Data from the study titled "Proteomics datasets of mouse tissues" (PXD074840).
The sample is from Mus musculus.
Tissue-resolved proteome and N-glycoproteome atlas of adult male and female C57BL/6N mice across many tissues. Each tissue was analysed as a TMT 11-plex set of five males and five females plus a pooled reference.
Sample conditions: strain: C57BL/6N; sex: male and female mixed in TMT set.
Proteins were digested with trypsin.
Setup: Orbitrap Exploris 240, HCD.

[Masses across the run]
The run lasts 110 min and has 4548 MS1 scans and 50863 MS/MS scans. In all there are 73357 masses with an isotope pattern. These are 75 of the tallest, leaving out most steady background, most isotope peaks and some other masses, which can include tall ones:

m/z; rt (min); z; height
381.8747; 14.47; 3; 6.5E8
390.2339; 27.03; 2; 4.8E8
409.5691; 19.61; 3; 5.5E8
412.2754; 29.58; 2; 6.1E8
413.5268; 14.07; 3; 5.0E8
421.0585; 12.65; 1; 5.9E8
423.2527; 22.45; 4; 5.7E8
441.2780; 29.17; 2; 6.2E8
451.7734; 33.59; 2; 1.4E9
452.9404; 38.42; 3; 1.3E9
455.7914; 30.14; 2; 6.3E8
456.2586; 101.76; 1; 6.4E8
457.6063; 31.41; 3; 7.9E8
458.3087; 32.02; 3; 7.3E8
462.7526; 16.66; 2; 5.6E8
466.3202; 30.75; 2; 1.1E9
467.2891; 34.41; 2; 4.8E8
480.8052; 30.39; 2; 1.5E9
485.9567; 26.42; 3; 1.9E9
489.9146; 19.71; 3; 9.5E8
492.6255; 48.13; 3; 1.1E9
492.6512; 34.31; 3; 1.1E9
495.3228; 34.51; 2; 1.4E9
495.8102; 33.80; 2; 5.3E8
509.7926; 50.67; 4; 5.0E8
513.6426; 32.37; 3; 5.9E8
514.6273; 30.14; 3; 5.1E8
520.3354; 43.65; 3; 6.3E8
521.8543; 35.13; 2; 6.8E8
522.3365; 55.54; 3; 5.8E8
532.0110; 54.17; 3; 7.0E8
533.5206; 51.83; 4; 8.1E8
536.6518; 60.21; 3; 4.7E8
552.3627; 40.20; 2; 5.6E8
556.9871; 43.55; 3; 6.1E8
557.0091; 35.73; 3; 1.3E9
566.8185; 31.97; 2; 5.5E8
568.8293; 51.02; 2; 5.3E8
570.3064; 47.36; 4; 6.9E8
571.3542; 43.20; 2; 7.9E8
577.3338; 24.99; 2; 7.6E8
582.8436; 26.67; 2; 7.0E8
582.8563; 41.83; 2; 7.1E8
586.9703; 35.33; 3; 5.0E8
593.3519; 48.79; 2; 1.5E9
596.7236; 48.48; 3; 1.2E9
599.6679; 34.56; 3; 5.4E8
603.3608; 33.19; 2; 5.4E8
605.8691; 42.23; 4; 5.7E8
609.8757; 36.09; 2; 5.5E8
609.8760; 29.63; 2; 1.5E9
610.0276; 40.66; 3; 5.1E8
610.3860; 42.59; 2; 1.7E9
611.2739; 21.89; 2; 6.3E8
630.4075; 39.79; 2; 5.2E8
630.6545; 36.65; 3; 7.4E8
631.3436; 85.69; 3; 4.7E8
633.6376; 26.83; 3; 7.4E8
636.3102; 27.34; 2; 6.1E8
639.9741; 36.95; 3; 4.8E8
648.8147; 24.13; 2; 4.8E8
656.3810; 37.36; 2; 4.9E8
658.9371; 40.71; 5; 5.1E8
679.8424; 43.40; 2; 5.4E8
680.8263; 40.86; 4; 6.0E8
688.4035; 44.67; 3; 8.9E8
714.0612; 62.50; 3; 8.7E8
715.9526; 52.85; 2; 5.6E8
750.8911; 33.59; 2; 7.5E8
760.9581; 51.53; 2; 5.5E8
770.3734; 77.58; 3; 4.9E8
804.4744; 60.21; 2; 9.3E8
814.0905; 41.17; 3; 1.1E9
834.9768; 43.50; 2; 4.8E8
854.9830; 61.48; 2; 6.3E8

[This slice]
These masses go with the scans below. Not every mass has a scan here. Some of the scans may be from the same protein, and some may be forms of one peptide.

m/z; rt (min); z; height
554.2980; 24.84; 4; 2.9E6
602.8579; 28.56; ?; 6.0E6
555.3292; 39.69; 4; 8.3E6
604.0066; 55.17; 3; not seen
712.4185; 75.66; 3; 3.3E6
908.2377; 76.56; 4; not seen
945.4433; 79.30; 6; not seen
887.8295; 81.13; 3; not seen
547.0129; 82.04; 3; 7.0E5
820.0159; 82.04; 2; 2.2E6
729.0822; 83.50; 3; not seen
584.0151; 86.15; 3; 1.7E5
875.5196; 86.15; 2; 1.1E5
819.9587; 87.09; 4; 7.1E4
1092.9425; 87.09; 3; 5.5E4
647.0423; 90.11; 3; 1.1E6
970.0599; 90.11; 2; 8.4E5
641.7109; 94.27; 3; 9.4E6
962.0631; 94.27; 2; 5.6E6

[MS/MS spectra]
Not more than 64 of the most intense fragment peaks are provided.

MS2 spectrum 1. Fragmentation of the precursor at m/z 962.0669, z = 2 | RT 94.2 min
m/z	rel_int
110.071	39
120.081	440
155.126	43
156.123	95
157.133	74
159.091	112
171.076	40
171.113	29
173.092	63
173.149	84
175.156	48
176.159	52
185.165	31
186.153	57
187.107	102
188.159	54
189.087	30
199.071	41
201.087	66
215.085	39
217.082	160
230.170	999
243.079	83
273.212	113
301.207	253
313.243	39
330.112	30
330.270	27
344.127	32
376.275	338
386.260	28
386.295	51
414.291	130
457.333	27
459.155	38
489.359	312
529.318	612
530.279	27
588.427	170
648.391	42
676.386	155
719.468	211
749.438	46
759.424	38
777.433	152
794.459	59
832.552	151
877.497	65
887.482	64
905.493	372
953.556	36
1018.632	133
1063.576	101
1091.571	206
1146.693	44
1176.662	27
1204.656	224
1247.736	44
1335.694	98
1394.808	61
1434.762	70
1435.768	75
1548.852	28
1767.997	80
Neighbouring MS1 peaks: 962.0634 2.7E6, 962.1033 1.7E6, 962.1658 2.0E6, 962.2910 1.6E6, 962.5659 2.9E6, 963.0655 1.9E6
Assigned peaks: 376.275 -> y1, 489.359 -> y2, 588.427 -> y3, 719.468 -> y4, 832.552 -> y5, 1018.632 -> y6, 1146.693 -> y7, 1247.736 -> y8, 1394.808 -> y9, 301.207 -> b1, 414.291 -> b2, 529.318 -> b3, 676.386 -> b4, 777.433 -> b5, 905.493 -> b6, 1091.571 -> b7, 1204.656 -> b8, 1335.694 -> b9, 1434.762 -> b10, 759.424 -> b5-H2O, 887.482 -> b6-H2O, 273.212 -> a1, 386.295 -> a2, 648.391 -> a4, 749.438 -> a5, 877.497 -> a6, 1063.576 -> a7, 1176.662 -> a8, 953.556 -> precursor-NH3++, 530.279 -> internal-WLMV, 120.081 -> imm. F, 159.091 -> imm. W, 230.170 -> whole tag, 1435.768 -> b10 M+1
Leading candidate: [TMT6plex]-ALDFTQWLMVLK[TMT6plex]
P(correct): 0.99
Other candidates: none close
From: Sarcoplasmic/endoplasmic reticulum calcium ATPase 1 (Atp2a1, Q8R429)

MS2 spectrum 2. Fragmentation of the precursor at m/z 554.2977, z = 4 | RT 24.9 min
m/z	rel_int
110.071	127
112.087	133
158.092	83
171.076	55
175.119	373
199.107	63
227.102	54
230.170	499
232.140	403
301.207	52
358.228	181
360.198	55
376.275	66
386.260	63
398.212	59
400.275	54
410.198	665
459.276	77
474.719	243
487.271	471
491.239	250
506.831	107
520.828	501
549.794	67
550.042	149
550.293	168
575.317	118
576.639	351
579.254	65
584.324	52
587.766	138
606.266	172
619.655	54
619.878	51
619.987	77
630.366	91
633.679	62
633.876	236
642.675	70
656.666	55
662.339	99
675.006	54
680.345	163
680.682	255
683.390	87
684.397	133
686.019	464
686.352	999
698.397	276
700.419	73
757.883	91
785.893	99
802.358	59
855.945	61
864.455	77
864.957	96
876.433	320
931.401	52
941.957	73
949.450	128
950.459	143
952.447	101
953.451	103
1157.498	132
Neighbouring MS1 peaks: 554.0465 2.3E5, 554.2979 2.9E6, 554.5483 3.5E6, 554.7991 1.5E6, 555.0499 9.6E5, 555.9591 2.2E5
Assigned peaks: 175.119 -> y1, 360.198 -> y3, 491.239 -> y4, 606.266 -> y5, 410.198 -> y7++, 474.719 -> y8++, 587.766 -> y10++, 864.455 -> y13++, 576.639 -> y13+++, 619.655 -> y14+++, 358.228 -> b1, 487.271 -> b2, 584.324 -> b3, 683.390 -> b4, 520.828 -> b5++, 633.876 -> b7++, 698.397 -> b8++, 575.317 -> b11+++, 642.675 -> b13+++, 158.092 -> y1-NH3, 802.358 -> y7-NH3, 931.401 -> y8-NH3, 1157.498 -> y10-NH3, 579.254 -> y10-NH3++, 757.883 -> y11-NH3++, 855.945 -> y13-NH3++, 459.276 -> a2, 549.794 -> precursor-H2O++++, 550.042 -> precursor-NH3++++, 199.107 -> internal-EP-CO, 227.102 -> internal-EP, 112.087 -> imm. R-NH3, 230.170 -> whole tag, 550.293 -> precursor-NH3++++ M+1, 619.987 -> y14+++ M+1, 864.957 -> y13++ M+1
Leading candidate: [TMT6plex]-QEPVK[TMT6plex]PEEGRDMANR
P(correct): 0.99
Other candidates: none close
From: Transforming protein RhoA (Rhoa, Q9QUI0)

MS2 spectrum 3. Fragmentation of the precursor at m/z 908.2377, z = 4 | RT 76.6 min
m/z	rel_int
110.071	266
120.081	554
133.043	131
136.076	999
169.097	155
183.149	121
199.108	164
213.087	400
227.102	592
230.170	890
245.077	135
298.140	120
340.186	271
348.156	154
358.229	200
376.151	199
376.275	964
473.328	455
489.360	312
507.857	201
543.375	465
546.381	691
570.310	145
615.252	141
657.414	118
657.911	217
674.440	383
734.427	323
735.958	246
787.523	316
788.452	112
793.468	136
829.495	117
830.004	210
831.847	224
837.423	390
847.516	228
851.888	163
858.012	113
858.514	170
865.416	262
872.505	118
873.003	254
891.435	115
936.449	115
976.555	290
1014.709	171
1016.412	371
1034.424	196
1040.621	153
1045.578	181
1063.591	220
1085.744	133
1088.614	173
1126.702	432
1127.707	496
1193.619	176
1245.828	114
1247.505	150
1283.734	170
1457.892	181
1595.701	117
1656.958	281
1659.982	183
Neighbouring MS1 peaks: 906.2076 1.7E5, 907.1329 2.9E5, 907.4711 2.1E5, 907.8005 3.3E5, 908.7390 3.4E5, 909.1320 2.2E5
Assigned peaks: 376.275 -> y1, 1014.709 -> y5, 507.857 -> y5++, 1085.744 -> y6, 543.375 -> y6++, 657.911 -> y8++, 735.958 -> y10++, 793.468 -> y11++, 872.505 -> y13++, 734.427 -> b4, 847.516 -> b5, 976.555 -> b6, 1063.591 -> b7, 829.495 -> b5-H2O, 1045.578 -> b7-H2O, 136.076 -> imm. Y, 230.170 -> whole tag
Leading candidate: [TMT6plex]-IVEYLQ[Deamidated]SYDEITAMTGDGVNDAPALK[TMT6plex]K[TMT6plex]
P(correct): 0.90
Other candidates: none close
From: Sarcoplasmic/endoplasmic reticulum calcium ATPase 1 (Atp2a1, Q8R429)

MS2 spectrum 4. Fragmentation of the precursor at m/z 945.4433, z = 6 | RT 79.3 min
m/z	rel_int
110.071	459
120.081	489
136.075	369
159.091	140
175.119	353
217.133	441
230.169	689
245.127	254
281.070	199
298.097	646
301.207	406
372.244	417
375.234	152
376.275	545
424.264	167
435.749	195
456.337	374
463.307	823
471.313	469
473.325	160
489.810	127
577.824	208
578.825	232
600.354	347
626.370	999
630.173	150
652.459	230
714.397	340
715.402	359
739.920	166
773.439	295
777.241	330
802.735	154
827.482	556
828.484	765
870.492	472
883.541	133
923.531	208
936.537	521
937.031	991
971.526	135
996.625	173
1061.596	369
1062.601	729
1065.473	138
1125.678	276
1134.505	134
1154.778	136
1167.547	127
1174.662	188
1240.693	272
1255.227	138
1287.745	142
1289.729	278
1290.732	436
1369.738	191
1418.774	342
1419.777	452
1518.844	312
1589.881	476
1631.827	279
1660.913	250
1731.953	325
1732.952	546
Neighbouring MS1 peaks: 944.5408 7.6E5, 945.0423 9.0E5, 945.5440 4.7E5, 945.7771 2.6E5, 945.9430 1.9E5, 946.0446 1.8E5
Assigned peaks: nothing assigned
Leading candidate: none found
Some peaks fit a peptide that may have been co-isolated: [TMT6plex]-AAVENLPTFLVELSR/2 at m/z 944.54, with 175.119 -> y1, 372.244 -> b2, 375.234 -> y3, 471.313 -> b3, 600.354 -> b4, 714.397 -> b5, 827.482 -> b6, 1061.596 -> y9

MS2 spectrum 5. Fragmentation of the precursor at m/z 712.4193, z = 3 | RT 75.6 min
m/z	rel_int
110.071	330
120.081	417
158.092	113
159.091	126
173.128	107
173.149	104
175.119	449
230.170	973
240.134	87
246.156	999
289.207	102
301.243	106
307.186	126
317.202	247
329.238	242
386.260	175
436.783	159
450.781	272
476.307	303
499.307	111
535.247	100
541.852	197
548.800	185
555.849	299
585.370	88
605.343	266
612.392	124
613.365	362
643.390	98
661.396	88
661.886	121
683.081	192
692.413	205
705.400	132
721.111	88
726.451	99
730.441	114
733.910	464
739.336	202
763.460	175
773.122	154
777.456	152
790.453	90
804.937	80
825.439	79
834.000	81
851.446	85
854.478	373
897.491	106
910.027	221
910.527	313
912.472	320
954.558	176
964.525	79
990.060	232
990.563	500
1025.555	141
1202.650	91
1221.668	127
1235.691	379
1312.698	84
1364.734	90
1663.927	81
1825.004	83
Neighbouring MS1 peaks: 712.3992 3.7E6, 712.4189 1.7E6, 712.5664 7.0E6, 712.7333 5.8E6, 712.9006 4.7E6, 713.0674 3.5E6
Assigned peaks: 175.119 -> y1, 825.439 -> y6, 912.472 -> y7, 1025.555 -> y8, 1235.691 -> y10, 1364.734 -> y11, 910.027 -> y13++, 317.202 -> b1, 386.260 -> b3++, 450.781 -> b4++, 499.307 -> b5++, 555.849 -> b6++, 612.392 -> b7++, 777.456 -> b10++, 834.000 -> b11++, 158.092 -> y1-NH3, 289.207 -> a1, 120.081 -> imm. F, 159.091 -> imm. W, 230.170 -> whole tag, 910.527 -> y13++ M+1
Leading candidate: [TMT6plex]-SPK[TMT6plex]EPLISGWLFFR
P(correct): 0.99
Other candidates: none close
From: Sarcoplasmic/endoplasmic reticulum calcium ATPase 1 (Atp2a1, Q8R429)

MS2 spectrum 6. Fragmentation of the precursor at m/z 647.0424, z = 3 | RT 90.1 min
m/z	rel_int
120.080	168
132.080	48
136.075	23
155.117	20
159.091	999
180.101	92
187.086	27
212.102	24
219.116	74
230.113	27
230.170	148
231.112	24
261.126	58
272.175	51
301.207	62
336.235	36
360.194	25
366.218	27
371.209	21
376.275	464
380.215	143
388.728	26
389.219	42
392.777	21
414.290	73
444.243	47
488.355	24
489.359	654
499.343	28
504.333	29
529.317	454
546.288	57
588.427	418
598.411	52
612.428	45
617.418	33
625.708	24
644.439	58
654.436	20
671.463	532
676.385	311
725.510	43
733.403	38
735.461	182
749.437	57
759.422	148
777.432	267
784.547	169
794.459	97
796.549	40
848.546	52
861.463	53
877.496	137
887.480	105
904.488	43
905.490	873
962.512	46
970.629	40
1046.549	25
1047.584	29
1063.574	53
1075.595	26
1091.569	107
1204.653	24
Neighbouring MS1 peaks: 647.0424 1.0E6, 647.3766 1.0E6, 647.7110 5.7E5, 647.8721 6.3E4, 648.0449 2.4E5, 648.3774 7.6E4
Against scan 1, this peptide measures about 15.99 Da heavier. Shared peaks include that scan's b4, b5, b6, b7, b8, y1, y2 and y3. Moved by the same mass: that scan's y4 to 735.461, y5 to 848.546.
Assigned peaks: 376.275 -> y1, 489.359 -> y2, 588.427 -> y3, 735.461 -> y4, 848.546 -> y5, 301.207 -> b1, 414.290 -> b2, 529.317 -> b3, 676.385 -> b4, 777.432 -> b5, 905.490 -> b6, 1091.569 -> b7, 1204.653 -> b8, 671.463 -> y4-CH4SO, 784.547 -> y5-CH4SO, 970.629 -> y6-CH4SO, 759.422 -> b5-H2O, 887.480 -> b6-H2O, 749.437 -> a5, 877.496 -> a6, 1063.574 -> a7, 625.708 -> precursor-CH4SO+++, 212.102 -> internal-TQ-H2O, 230.113 -> internal-TQ, 261.126 -> internal-LM[Oxidation], 360.194 -> internal-LM[Oxidation]V, 120.080 -> imm. F, 159.091 -> imm. W, 230.170 -> whole tag
Leading candidate: [TMT6plex]-ALDFTQWLM[Oxidation]VLK[TMT6plex]
P(correct): 0.99
Other candidates: none close
From: Sarcoplasmic/endoplasmic reticulum calcium ATPase 1 (Atp2a1, Q8R429)
Likely interfering peptide: [TMT6plex]-GLVLIAFSQYLQK[TMT6plex]/3 at m/z 646.73, with 499.343 -> b3, 504.333 -> y2, 612.428 -> b4, 617.418 -> y3, 725.510 -> b5, 796.549 -> b6

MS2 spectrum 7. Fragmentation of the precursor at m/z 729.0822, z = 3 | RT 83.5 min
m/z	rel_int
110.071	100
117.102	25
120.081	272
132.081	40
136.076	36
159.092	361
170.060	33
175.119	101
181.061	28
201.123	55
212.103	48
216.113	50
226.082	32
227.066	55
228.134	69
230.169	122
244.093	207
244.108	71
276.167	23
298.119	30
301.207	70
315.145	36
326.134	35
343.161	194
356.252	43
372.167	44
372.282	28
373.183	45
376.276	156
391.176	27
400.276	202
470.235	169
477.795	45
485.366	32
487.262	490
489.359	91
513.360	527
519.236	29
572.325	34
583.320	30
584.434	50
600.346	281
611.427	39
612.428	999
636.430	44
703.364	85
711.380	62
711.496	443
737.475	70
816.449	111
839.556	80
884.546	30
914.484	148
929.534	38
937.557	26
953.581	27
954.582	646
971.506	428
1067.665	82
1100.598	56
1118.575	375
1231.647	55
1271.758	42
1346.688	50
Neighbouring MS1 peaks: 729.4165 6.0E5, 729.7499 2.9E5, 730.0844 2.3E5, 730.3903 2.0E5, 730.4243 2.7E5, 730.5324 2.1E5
Assigned peaks: 175.119 -> y1, 276.167 -> y2, 487.262 -> y4, 600.346 -> y5, 914.484 -> y7, 971.506 -> y8, 1118.575 -> y9, 1346.688 -> y11, 301.207 -> b1, 400.276 -> b2, 513.360 -> b3, 612.428 -> b4, 711.496 -> b5, 839.556 -> b6, 954.582 -> b7, 1067.665 -> b8, 1271.758 -> b10, 373.183 -> y3-NH3, 470.235 -> y4-NH3, 583.320 -> y5-NH3, 711.380 -> y6-NH3, 937.557 -> b7-NH3, 372.282 -> a2, 485.366 -> a3, 584.434 -> a4, 212.103 -> internal-PN, 216.113 -> internal-GW-CO, 228.134 -> internal-VQ, 244.093 -> internal-QD, 244.108 -> internal-GW, 315.145 -> internal-WQ, 343.161 -> internal-VQD, 372.167 -> internal-GWQ, 391.176 -> internal-FGW, 519.236 -> internal-FGWQ, 120.081 -> imm. F, 159.092 -> imm. W, 230.169 -> whole tag
Leading candidate: [TMT6plex]-AVIVVQDIFGWQLPNTR
P(correct): 0.99
Other candidates: none close
From: Carboxymethylenebutenolidase homolog (Cmbl, Q8R1G2)
Likely interfering peptide: [TMT6plex]-VNEMIIGGGMAFTFLK[TMT6plex]/3 at m/z 729.41, with 376.276 -> y1, 489.359 -> y2, 572.325 -> b3, 636.430 -> y3, 703.364 -> b4, 737.475 -> y4, 816.449 -> b5, 884.546 -> y5, 929.534 -> b6, 1100.598 -> b9

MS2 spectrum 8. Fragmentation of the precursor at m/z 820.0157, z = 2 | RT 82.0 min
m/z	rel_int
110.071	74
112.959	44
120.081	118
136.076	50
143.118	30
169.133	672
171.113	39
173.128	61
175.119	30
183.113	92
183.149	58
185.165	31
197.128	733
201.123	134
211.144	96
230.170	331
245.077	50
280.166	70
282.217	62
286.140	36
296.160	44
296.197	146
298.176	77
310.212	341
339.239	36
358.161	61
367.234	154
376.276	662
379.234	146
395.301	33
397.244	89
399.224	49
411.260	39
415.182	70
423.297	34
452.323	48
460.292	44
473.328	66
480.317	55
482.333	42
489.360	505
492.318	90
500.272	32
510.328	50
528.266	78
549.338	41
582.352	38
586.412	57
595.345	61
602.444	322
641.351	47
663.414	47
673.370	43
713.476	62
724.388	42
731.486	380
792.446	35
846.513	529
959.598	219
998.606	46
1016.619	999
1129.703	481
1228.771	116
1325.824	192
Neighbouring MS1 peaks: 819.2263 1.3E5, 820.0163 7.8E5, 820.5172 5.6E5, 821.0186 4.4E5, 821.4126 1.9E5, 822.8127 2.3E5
Assigned peaks: 376.276 -> y1, 489.360 -> y2, 602.444 -> y3, 731.486 -> y4, 846.513 -> y5, 959.598 -> y6, 1016.619 -> y7, 1129.703 -> y8, 1228.771 -> y9, 1325.824 -> y10, 663.414 -> y10++, 201.123 -> b2, 411.260 -> b4, 510.328 -> b5, 713.476 -> y4-H2O, 998.606 -> y7-H2O, 183.113 -> b2-H2O, 296.197 -> b3-H2O, 492.318 -> b5-H2O, 173.128 -> a2, 482.333 -> a5, 143.118 -> internal-IG-CO, 169.133 -> internal-PV-CO, 171.113 -> internal-IG, 183.149 -> internal-LP-CO, 197.128 -> internal-PV, 211.144 -> internal-LP, 245.077 -> internal-DE, 280.166 -> internal-SLP-H2O, 286.140 -> internal-GLD, 298.176 -> internal-SLP, 310.212 -> internal-LPV, 358.161 -> internal-LDE, 367.234 -> internal-PVIG, 397.244 -> internal-SLPV, 399.224 -> internal-IGLD, 415.182 -> internal-GLDE, 423.297 -> internal-LPVI, 480.317 -> internal-PVIGL, 595.345 -> internal-PVIGLD, 230.170 -> whole tag
Leading candidate: ISLPVIGLDELLK[TMT6plex]
P(correct): 0.99
Other candidates: none close
From: Sarcoplasmic/endoplasmic reticulum calcium ATPase 1 (Atp2a1, Q8R429)

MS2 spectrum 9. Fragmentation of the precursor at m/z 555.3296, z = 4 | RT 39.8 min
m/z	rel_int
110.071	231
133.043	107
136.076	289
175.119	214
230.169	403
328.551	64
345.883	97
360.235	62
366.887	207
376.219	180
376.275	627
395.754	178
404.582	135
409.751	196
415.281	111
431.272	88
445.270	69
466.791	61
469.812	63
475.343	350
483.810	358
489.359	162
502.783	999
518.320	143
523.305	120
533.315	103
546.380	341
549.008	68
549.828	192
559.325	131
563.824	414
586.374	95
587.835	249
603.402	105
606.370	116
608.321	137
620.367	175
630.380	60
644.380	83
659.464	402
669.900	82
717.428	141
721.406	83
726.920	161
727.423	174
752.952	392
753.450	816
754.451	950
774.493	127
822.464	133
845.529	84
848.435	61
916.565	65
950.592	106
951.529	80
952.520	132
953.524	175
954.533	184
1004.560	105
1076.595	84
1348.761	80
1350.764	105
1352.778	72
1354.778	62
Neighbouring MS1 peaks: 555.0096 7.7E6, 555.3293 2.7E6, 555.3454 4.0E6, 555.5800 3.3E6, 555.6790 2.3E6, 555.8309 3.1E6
Assigned peaks: 376.275 -> y1, 475.343 -> y2, 603.402 -> y3, 415.281 -> b3++, 483.810 -> b4++, 563.824 -> b5++, 376.219 -> b5+++, 620.367 -> b6++, 669.900 -> b7++, 726.920 -> b8++, 586.374 -> y3-NH3, 110.071 -> imm. H, 133.043 -> imm. C(cam), 136.076 -> imm. Y, 230.169 -> whole tag, 727.423 -> b8++ M+1
Leading candidate: [TMT6plex]-LK[TMT6plex]EHC[Carbamidomethyl]IVNYQVK[TMT6plex]
P(correct): 0.99
Other candidates: none close
From: Carboxymethylenebutenolidase homolog (Cmbl, Q8R1G2)

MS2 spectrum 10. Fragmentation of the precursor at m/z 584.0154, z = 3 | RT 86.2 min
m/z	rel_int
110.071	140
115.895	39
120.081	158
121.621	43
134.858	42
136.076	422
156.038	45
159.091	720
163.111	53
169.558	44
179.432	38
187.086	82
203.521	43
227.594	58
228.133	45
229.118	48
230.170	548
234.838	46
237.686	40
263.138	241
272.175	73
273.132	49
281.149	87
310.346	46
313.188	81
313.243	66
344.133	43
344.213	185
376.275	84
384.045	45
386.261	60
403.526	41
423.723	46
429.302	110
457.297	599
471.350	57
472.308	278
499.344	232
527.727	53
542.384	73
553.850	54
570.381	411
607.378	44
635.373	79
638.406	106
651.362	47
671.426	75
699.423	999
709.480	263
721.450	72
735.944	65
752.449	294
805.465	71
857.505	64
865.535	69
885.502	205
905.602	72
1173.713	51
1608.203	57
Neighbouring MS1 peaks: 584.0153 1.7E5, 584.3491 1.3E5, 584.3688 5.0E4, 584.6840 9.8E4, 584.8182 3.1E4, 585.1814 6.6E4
Assigned peaks: 281.149 -> y2, 638.406 -> y3, 752.449 -> y4, 865.535 -> y5, 344.213 -> b1, 457.297 -> b2, 570.381 -> b3, 699.423 -> b4, 885.502 -> b5, 263.138 -> y2-H2O, 429.302 -> a2, 542.384 -> a3, 671.426 -> a4, 857.505 -> a5, 228.133 -> internal-LN, 472.308 -> internal-NK[TMT6plex], 635.373 -> internal-NK[TMT6plex]Y, 136.076 -> imm. Y, 159.091 -> imm. W, 230.170 -> whole tag
Leading candidate: [TMT6plex]-NLIEWLNK[TMT6plex]YV
P(correct): 0.99
Other candidates: none close
From: Carboxymethylenebutenolidase homolog (Cmbl, Q8R1G2)

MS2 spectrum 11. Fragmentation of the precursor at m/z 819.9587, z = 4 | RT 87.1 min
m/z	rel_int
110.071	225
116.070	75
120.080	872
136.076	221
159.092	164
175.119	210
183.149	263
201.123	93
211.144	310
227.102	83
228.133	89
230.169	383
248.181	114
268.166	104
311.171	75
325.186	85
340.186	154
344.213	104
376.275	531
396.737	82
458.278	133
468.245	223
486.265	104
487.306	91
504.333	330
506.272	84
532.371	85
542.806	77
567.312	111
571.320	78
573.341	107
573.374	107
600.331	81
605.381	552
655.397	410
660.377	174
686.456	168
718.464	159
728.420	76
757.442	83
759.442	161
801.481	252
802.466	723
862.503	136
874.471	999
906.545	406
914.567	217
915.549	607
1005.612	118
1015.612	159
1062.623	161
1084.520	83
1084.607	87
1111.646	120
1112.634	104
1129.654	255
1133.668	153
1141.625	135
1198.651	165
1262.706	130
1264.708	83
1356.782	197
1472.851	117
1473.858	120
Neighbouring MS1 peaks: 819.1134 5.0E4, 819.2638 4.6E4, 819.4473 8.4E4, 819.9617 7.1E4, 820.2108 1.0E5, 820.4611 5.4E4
Assigned peaks: 376.275 -> y1, 504.333 -> y2, 605.381 -> y3, 718.464 -> y4, 906.545 -> y6, 1005.612 -> y7, 1472.851 -> y11, 344.213 -> b1, 655.397 -> b4, 802.466 -> b5, 915.549 -> b6, 1062.623 -> b7, 1262.706 -> b9, 487.306 -> y2-NH3, 728.420 -> y11-NH3++, 183.149 -> internal-IP-CO, 201.123 -> internal-TV, 211.144 -> internal-IP, 228.133 -> internal-QV, 340.186 -> internal-PLE, 468.245 -> internal-PLEQ, 567.312 -> internal-PLEQV, 120.080 -> imm. F, 230.169 -> whole tag, 1473.858 -> y11 M+1
Leading candidate: [TMT6plex]-NPTLFIFAENDTVIPLEQVSTLTQK[TMT6plex]
P(correct): 0.99
Other candidates: none close
From: Carboxymethylenebutenolidase homolog (Cmbl, Q8R1G2)

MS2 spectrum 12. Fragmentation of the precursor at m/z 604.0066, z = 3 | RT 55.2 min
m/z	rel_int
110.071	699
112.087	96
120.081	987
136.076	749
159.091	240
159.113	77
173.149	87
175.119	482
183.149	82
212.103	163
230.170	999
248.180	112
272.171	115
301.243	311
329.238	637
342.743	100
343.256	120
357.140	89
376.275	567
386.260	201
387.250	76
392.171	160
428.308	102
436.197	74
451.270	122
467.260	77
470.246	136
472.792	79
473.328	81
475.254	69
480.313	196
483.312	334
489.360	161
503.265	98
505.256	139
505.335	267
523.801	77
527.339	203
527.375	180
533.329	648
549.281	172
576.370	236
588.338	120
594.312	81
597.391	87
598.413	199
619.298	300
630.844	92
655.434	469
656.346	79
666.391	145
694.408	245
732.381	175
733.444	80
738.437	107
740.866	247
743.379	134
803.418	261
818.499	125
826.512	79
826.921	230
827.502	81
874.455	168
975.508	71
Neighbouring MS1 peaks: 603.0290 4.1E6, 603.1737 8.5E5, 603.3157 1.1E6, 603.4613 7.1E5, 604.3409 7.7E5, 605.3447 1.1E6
Assigned peaks: nothing assigned
Leading candidate: no peptide assigned

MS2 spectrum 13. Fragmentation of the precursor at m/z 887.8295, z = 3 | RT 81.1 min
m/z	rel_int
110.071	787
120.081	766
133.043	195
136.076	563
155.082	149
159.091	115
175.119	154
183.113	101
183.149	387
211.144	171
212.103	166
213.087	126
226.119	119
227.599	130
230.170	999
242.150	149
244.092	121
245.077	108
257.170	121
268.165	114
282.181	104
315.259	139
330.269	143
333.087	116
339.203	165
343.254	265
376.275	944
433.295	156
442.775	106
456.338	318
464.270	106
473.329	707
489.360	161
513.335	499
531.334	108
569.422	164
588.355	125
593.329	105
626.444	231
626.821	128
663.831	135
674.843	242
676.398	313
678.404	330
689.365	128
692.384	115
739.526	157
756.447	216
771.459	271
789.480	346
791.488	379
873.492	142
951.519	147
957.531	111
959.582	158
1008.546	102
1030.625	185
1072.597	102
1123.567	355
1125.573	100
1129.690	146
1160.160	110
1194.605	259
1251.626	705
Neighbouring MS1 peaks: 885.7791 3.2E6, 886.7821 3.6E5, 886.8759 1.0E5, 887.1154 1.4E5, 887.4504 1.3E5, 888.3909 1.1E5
Assigned peaks: 376.275 -> y1, 513.335 -> y2, 257.170 -> y2++, 676.398 -> y3, 789.480 -> y4, 959.582 -> y6, 1030.625 -> y7, 1129.690 -> y8, 531.334 -> b3, 678.404 -> b4, 791.488 -> b5, 951.519 -> b6, 1008.546 -> b7, 1123.567 -> b8, 1194.605 -> b9, 1251.626 -> b10, 155.082 -> internal-GP, 183.149 -> internal-PL-CO, 211.144 -> internal-PL, 226.119 -> internal-AGP, 242.150 -> internal-AVA, 244.092 -> internal-GDA, 268.165 -> internal-GPL, 282.181 -> internal-PLA, 333.087 -> internal-C[Carbamidomethyl]GD, 339.203 -> internal-AGPL, 110.071 -> imm. H, 120.081 -> imm. F, 133.043 -> imm. C(cam), 136.076 -> imm. Y, 230.170 -> whole tag
Leading candidate: [TMT6plex]-SITFLC[Carbamidomethyl]GDAGPLAVAAVLYHK[TMT6plex]
P(correct): 0.99
Other candidates: none close
From: Glutathione S-transferase LANCL1 (Lancl1, O89112)

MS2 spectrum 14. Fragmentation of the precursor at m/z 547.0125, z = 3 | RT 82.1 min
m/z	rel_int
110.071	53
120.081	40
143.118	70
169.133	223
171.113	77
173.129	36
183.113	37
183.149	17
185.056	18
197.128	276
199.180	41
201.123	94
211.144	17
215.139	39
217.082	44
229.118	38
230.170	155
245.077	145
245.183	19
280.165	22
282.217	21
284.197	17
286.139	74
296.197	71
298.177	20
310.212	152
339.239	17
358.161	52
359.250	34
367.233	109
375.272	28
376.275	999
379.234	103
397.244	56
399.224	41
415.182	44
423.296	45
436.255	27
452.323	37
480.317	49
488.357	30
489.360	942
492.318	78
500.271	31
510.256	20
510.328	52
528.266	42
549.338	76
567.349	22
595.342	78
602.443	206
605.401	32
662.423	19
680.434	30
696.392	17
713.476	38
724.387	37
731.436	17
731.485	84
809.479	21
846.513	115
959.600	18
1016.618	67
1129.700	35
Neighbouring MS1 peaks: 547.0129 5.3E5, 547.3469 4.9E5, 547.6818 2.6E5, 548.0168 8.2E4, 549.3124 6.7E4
Same neutral mass as scan 8, in a different charge state and at about the same time. Shared peaks include that scan's y1, y2, y3, y4, y5, y6, y7 and y8.
Assigned peaks: 376.275 -> y1, 489.360 -> y2, 245.183 -> y2++, 602.443 -> y3, 731.485 -> y4, 846.513 -> y5, 959.600 -> y6, 1016.618 -> y7, 1129.700 -> y8, 201.123 -> b2, 510.328 -> b5, 680.434 -> b7, 359.250 -> y1-NH3, 713.476 -> y4-H2O, 183.113 -> b2-H2O, 296.197 -> b3-H2O, 492.318 -> b5-H2O, 605.401 -> b6-H2O, 662.423 -> b7-H2O, 173.129 -> a2, 143.118 -> internal-IG-CO, 169.133 -> internal-PV-CO, 171.113 -> internal-IG, 183.149 -> internal-LP-CO, 197.128 -> internal-PV, 211.144 -> internal-LP, 217.082 -> internal-DE-CO, 229.118 -> internal-LD, 245.077 -> internal-DE, 280.165 -> internal-SLP-H2O, 284.197 -> internal-IGL, 286.139 -> internal-GLD, 298.177 -> internal-SLP, 310.212 -> internal-LPV, 358.161 -> internal-LDE, 367.233 -> internal-PVIG, 397.244 -> internal-SLPV, 399.224 -> internal-IGLD, 415.182 -> internal-GLDE, 423.296 -> internal-LPVI, 480.317 -> internal-PVIGL, 595.342 -> internal-PVIGLD, 230.170 -> whole tag
Leading candidate: ISLPVIGLDELLK[TMT6plex]
P(correct): 0.99
Other candidates: none close
From: Sarcoplasmic/endoplasmic reticulum calcium ATPase 1 (Atp2a1, Q8R429)

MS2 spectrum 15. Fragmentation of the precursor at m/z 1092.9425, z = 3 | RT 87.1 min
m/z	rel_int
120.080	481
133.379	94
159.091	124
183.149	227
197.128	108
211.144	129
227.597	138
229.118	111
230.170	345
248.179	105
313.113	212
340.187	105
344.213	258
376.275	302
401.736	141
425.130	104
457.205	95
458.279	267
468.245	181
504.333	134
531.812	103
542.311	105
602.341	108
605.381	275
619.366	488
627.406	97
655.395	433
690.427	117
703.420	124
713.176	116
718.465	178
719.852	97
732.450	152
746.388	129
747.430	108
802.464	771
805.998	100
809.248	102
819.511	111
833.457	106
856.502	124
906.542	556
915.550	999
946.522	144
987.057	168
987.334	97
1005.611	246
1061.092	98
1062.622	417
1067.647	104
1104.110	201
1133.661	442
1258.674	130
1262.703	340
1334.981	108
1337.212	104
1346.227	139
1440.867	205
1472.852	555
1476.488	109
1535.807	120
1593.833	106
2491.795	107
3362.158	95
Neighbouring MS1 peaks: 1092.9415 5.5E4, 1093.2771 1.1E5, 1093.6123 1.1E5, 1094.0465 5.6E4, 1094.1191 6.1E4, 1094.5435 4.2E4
Same neutral mass as scan 11, at another charge and at about the same time. Recurring here: scan 11's b9, y1, y2, y3, y4, y6, y7 and y11.
Assigned peaks: 376.275 -> y1, 504.333 -> y2, 605.381 -> y3, 718.465 -> y4, 819.511 -> y5, 906.542 -> y6, 1005.611 -> y7, 1472.852 -> y11, 344.213 -> b1, 542.311 -> b3, 655.395 -> b4, 802.464 -> b5, 915.550 -> b6, 1062.622 -> b7, 1133.661 -> b8, 1262.703 -> b9, 627.406 -> a4, 183.149 -> internal-IP-CO, 211.144 -> internal-IP, 340.187 -> internal-PLE, 468.245 -> internal-PLEQ, 120.080 -> imm. F, 230.170 -> whole tag
Leading candidate: [TMT6plex]-NPTLFIFAENDTVIPLEQVSTLTQK[TMT6plex]
P(correct): 0.99
Other candidates: none close
From: Carboxymethylenebutenolidase homolog (Cmbl, Q8R1G2)

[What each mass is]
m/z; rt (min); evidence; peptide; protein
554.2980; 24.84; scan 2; [TMT6plex]-QEPVK[TMT6plex]PEEGRDMANR; Rhoa
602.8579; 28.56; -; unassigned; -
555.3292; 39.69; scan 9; [TMT6plex]-LK[TMT6plex]EHC[Carbamidomethyl]IVNYQVK[TMT6plex]; Cmbl
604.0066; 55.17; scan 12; unassigned; -
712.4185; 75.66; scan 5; [TMT6plex]-SPK[TMT6plex]EPLISGWLFFR; Atp2a1
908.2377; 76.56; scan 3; [TMT6plex]-IVEYLQ[Deamidated]SYDEITAMTGDGVNDAPALK[TMT6plex]K[TMT6plex]; Atp2a1
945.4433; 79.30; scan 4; unassigned; -
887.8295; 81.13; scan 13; [TMT6plex]-SITFLC[Carbamidomethyl]GDAGPLAVAAVLYHK[TMT6plex]; Lancl1
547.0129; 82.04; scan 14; ISLPVIGLDELLK[TMT6plex]; Atp2a1
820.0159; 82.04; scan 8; ISLPVIGLDELLK[TMT6plex]; Atp2a1
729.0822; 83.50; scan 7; [TMT6plex]-AVIVVQDIFGWQLPNTR; Cmbl
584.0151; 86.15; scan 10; [TMT6plex]-NLIEWLNK[TMT6plex]YV; Cmbl
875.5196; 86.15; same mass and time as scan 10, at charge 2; [TMT6plex]-NLIEWLNK[TMT6plex]YV; Cmbl
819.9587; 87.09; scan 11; [TMT6plex]-NPTLFIFAENDTVIPLEQVSTLTQK[TMT6plex]; Cmbl
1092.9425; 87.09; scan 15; [TMT6plex]-NPTLFIFAENDTVIPLEQVSTLTQK[TMT6plex]; Cmbl
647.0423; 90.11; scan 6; [TMT6plex]-ALDFTQWLM[Oxidation]VLK[TMT6plex]; Atp2a1
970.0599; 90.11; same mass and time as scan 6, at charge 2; [TMT6plex]-ALDFTQWLM[Oxidation]VLK[TMT6plex]; Atp2a1
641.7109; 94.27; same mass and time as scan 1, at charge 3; [TMT6plex]-ALDFTQWLMVLK[TMT6plex]; Atp2a1
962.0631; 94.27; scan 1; [TMT6plex]-ALDFTQWLMVLK[TMT6plex]; Atp2a1

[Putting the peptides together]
- Scans 1, 3, 5, 6, 8 and 14: 4 peptides of Sarcoplasmic/endoplasmic reticulum calcium ATPase 1 (Atp2a1, Q8R429). These scans cover residues 687-713, 823-836 and 961-985 of its 994 residues.
- Scans 7, 9, 10, 11 and 15: 4 peptides of Carboxymethylenebutenolidase homolog (Cmbl, Q8R1G2). These scans cover residues 44-60, 169-205 and 236-245 of its 245 residues.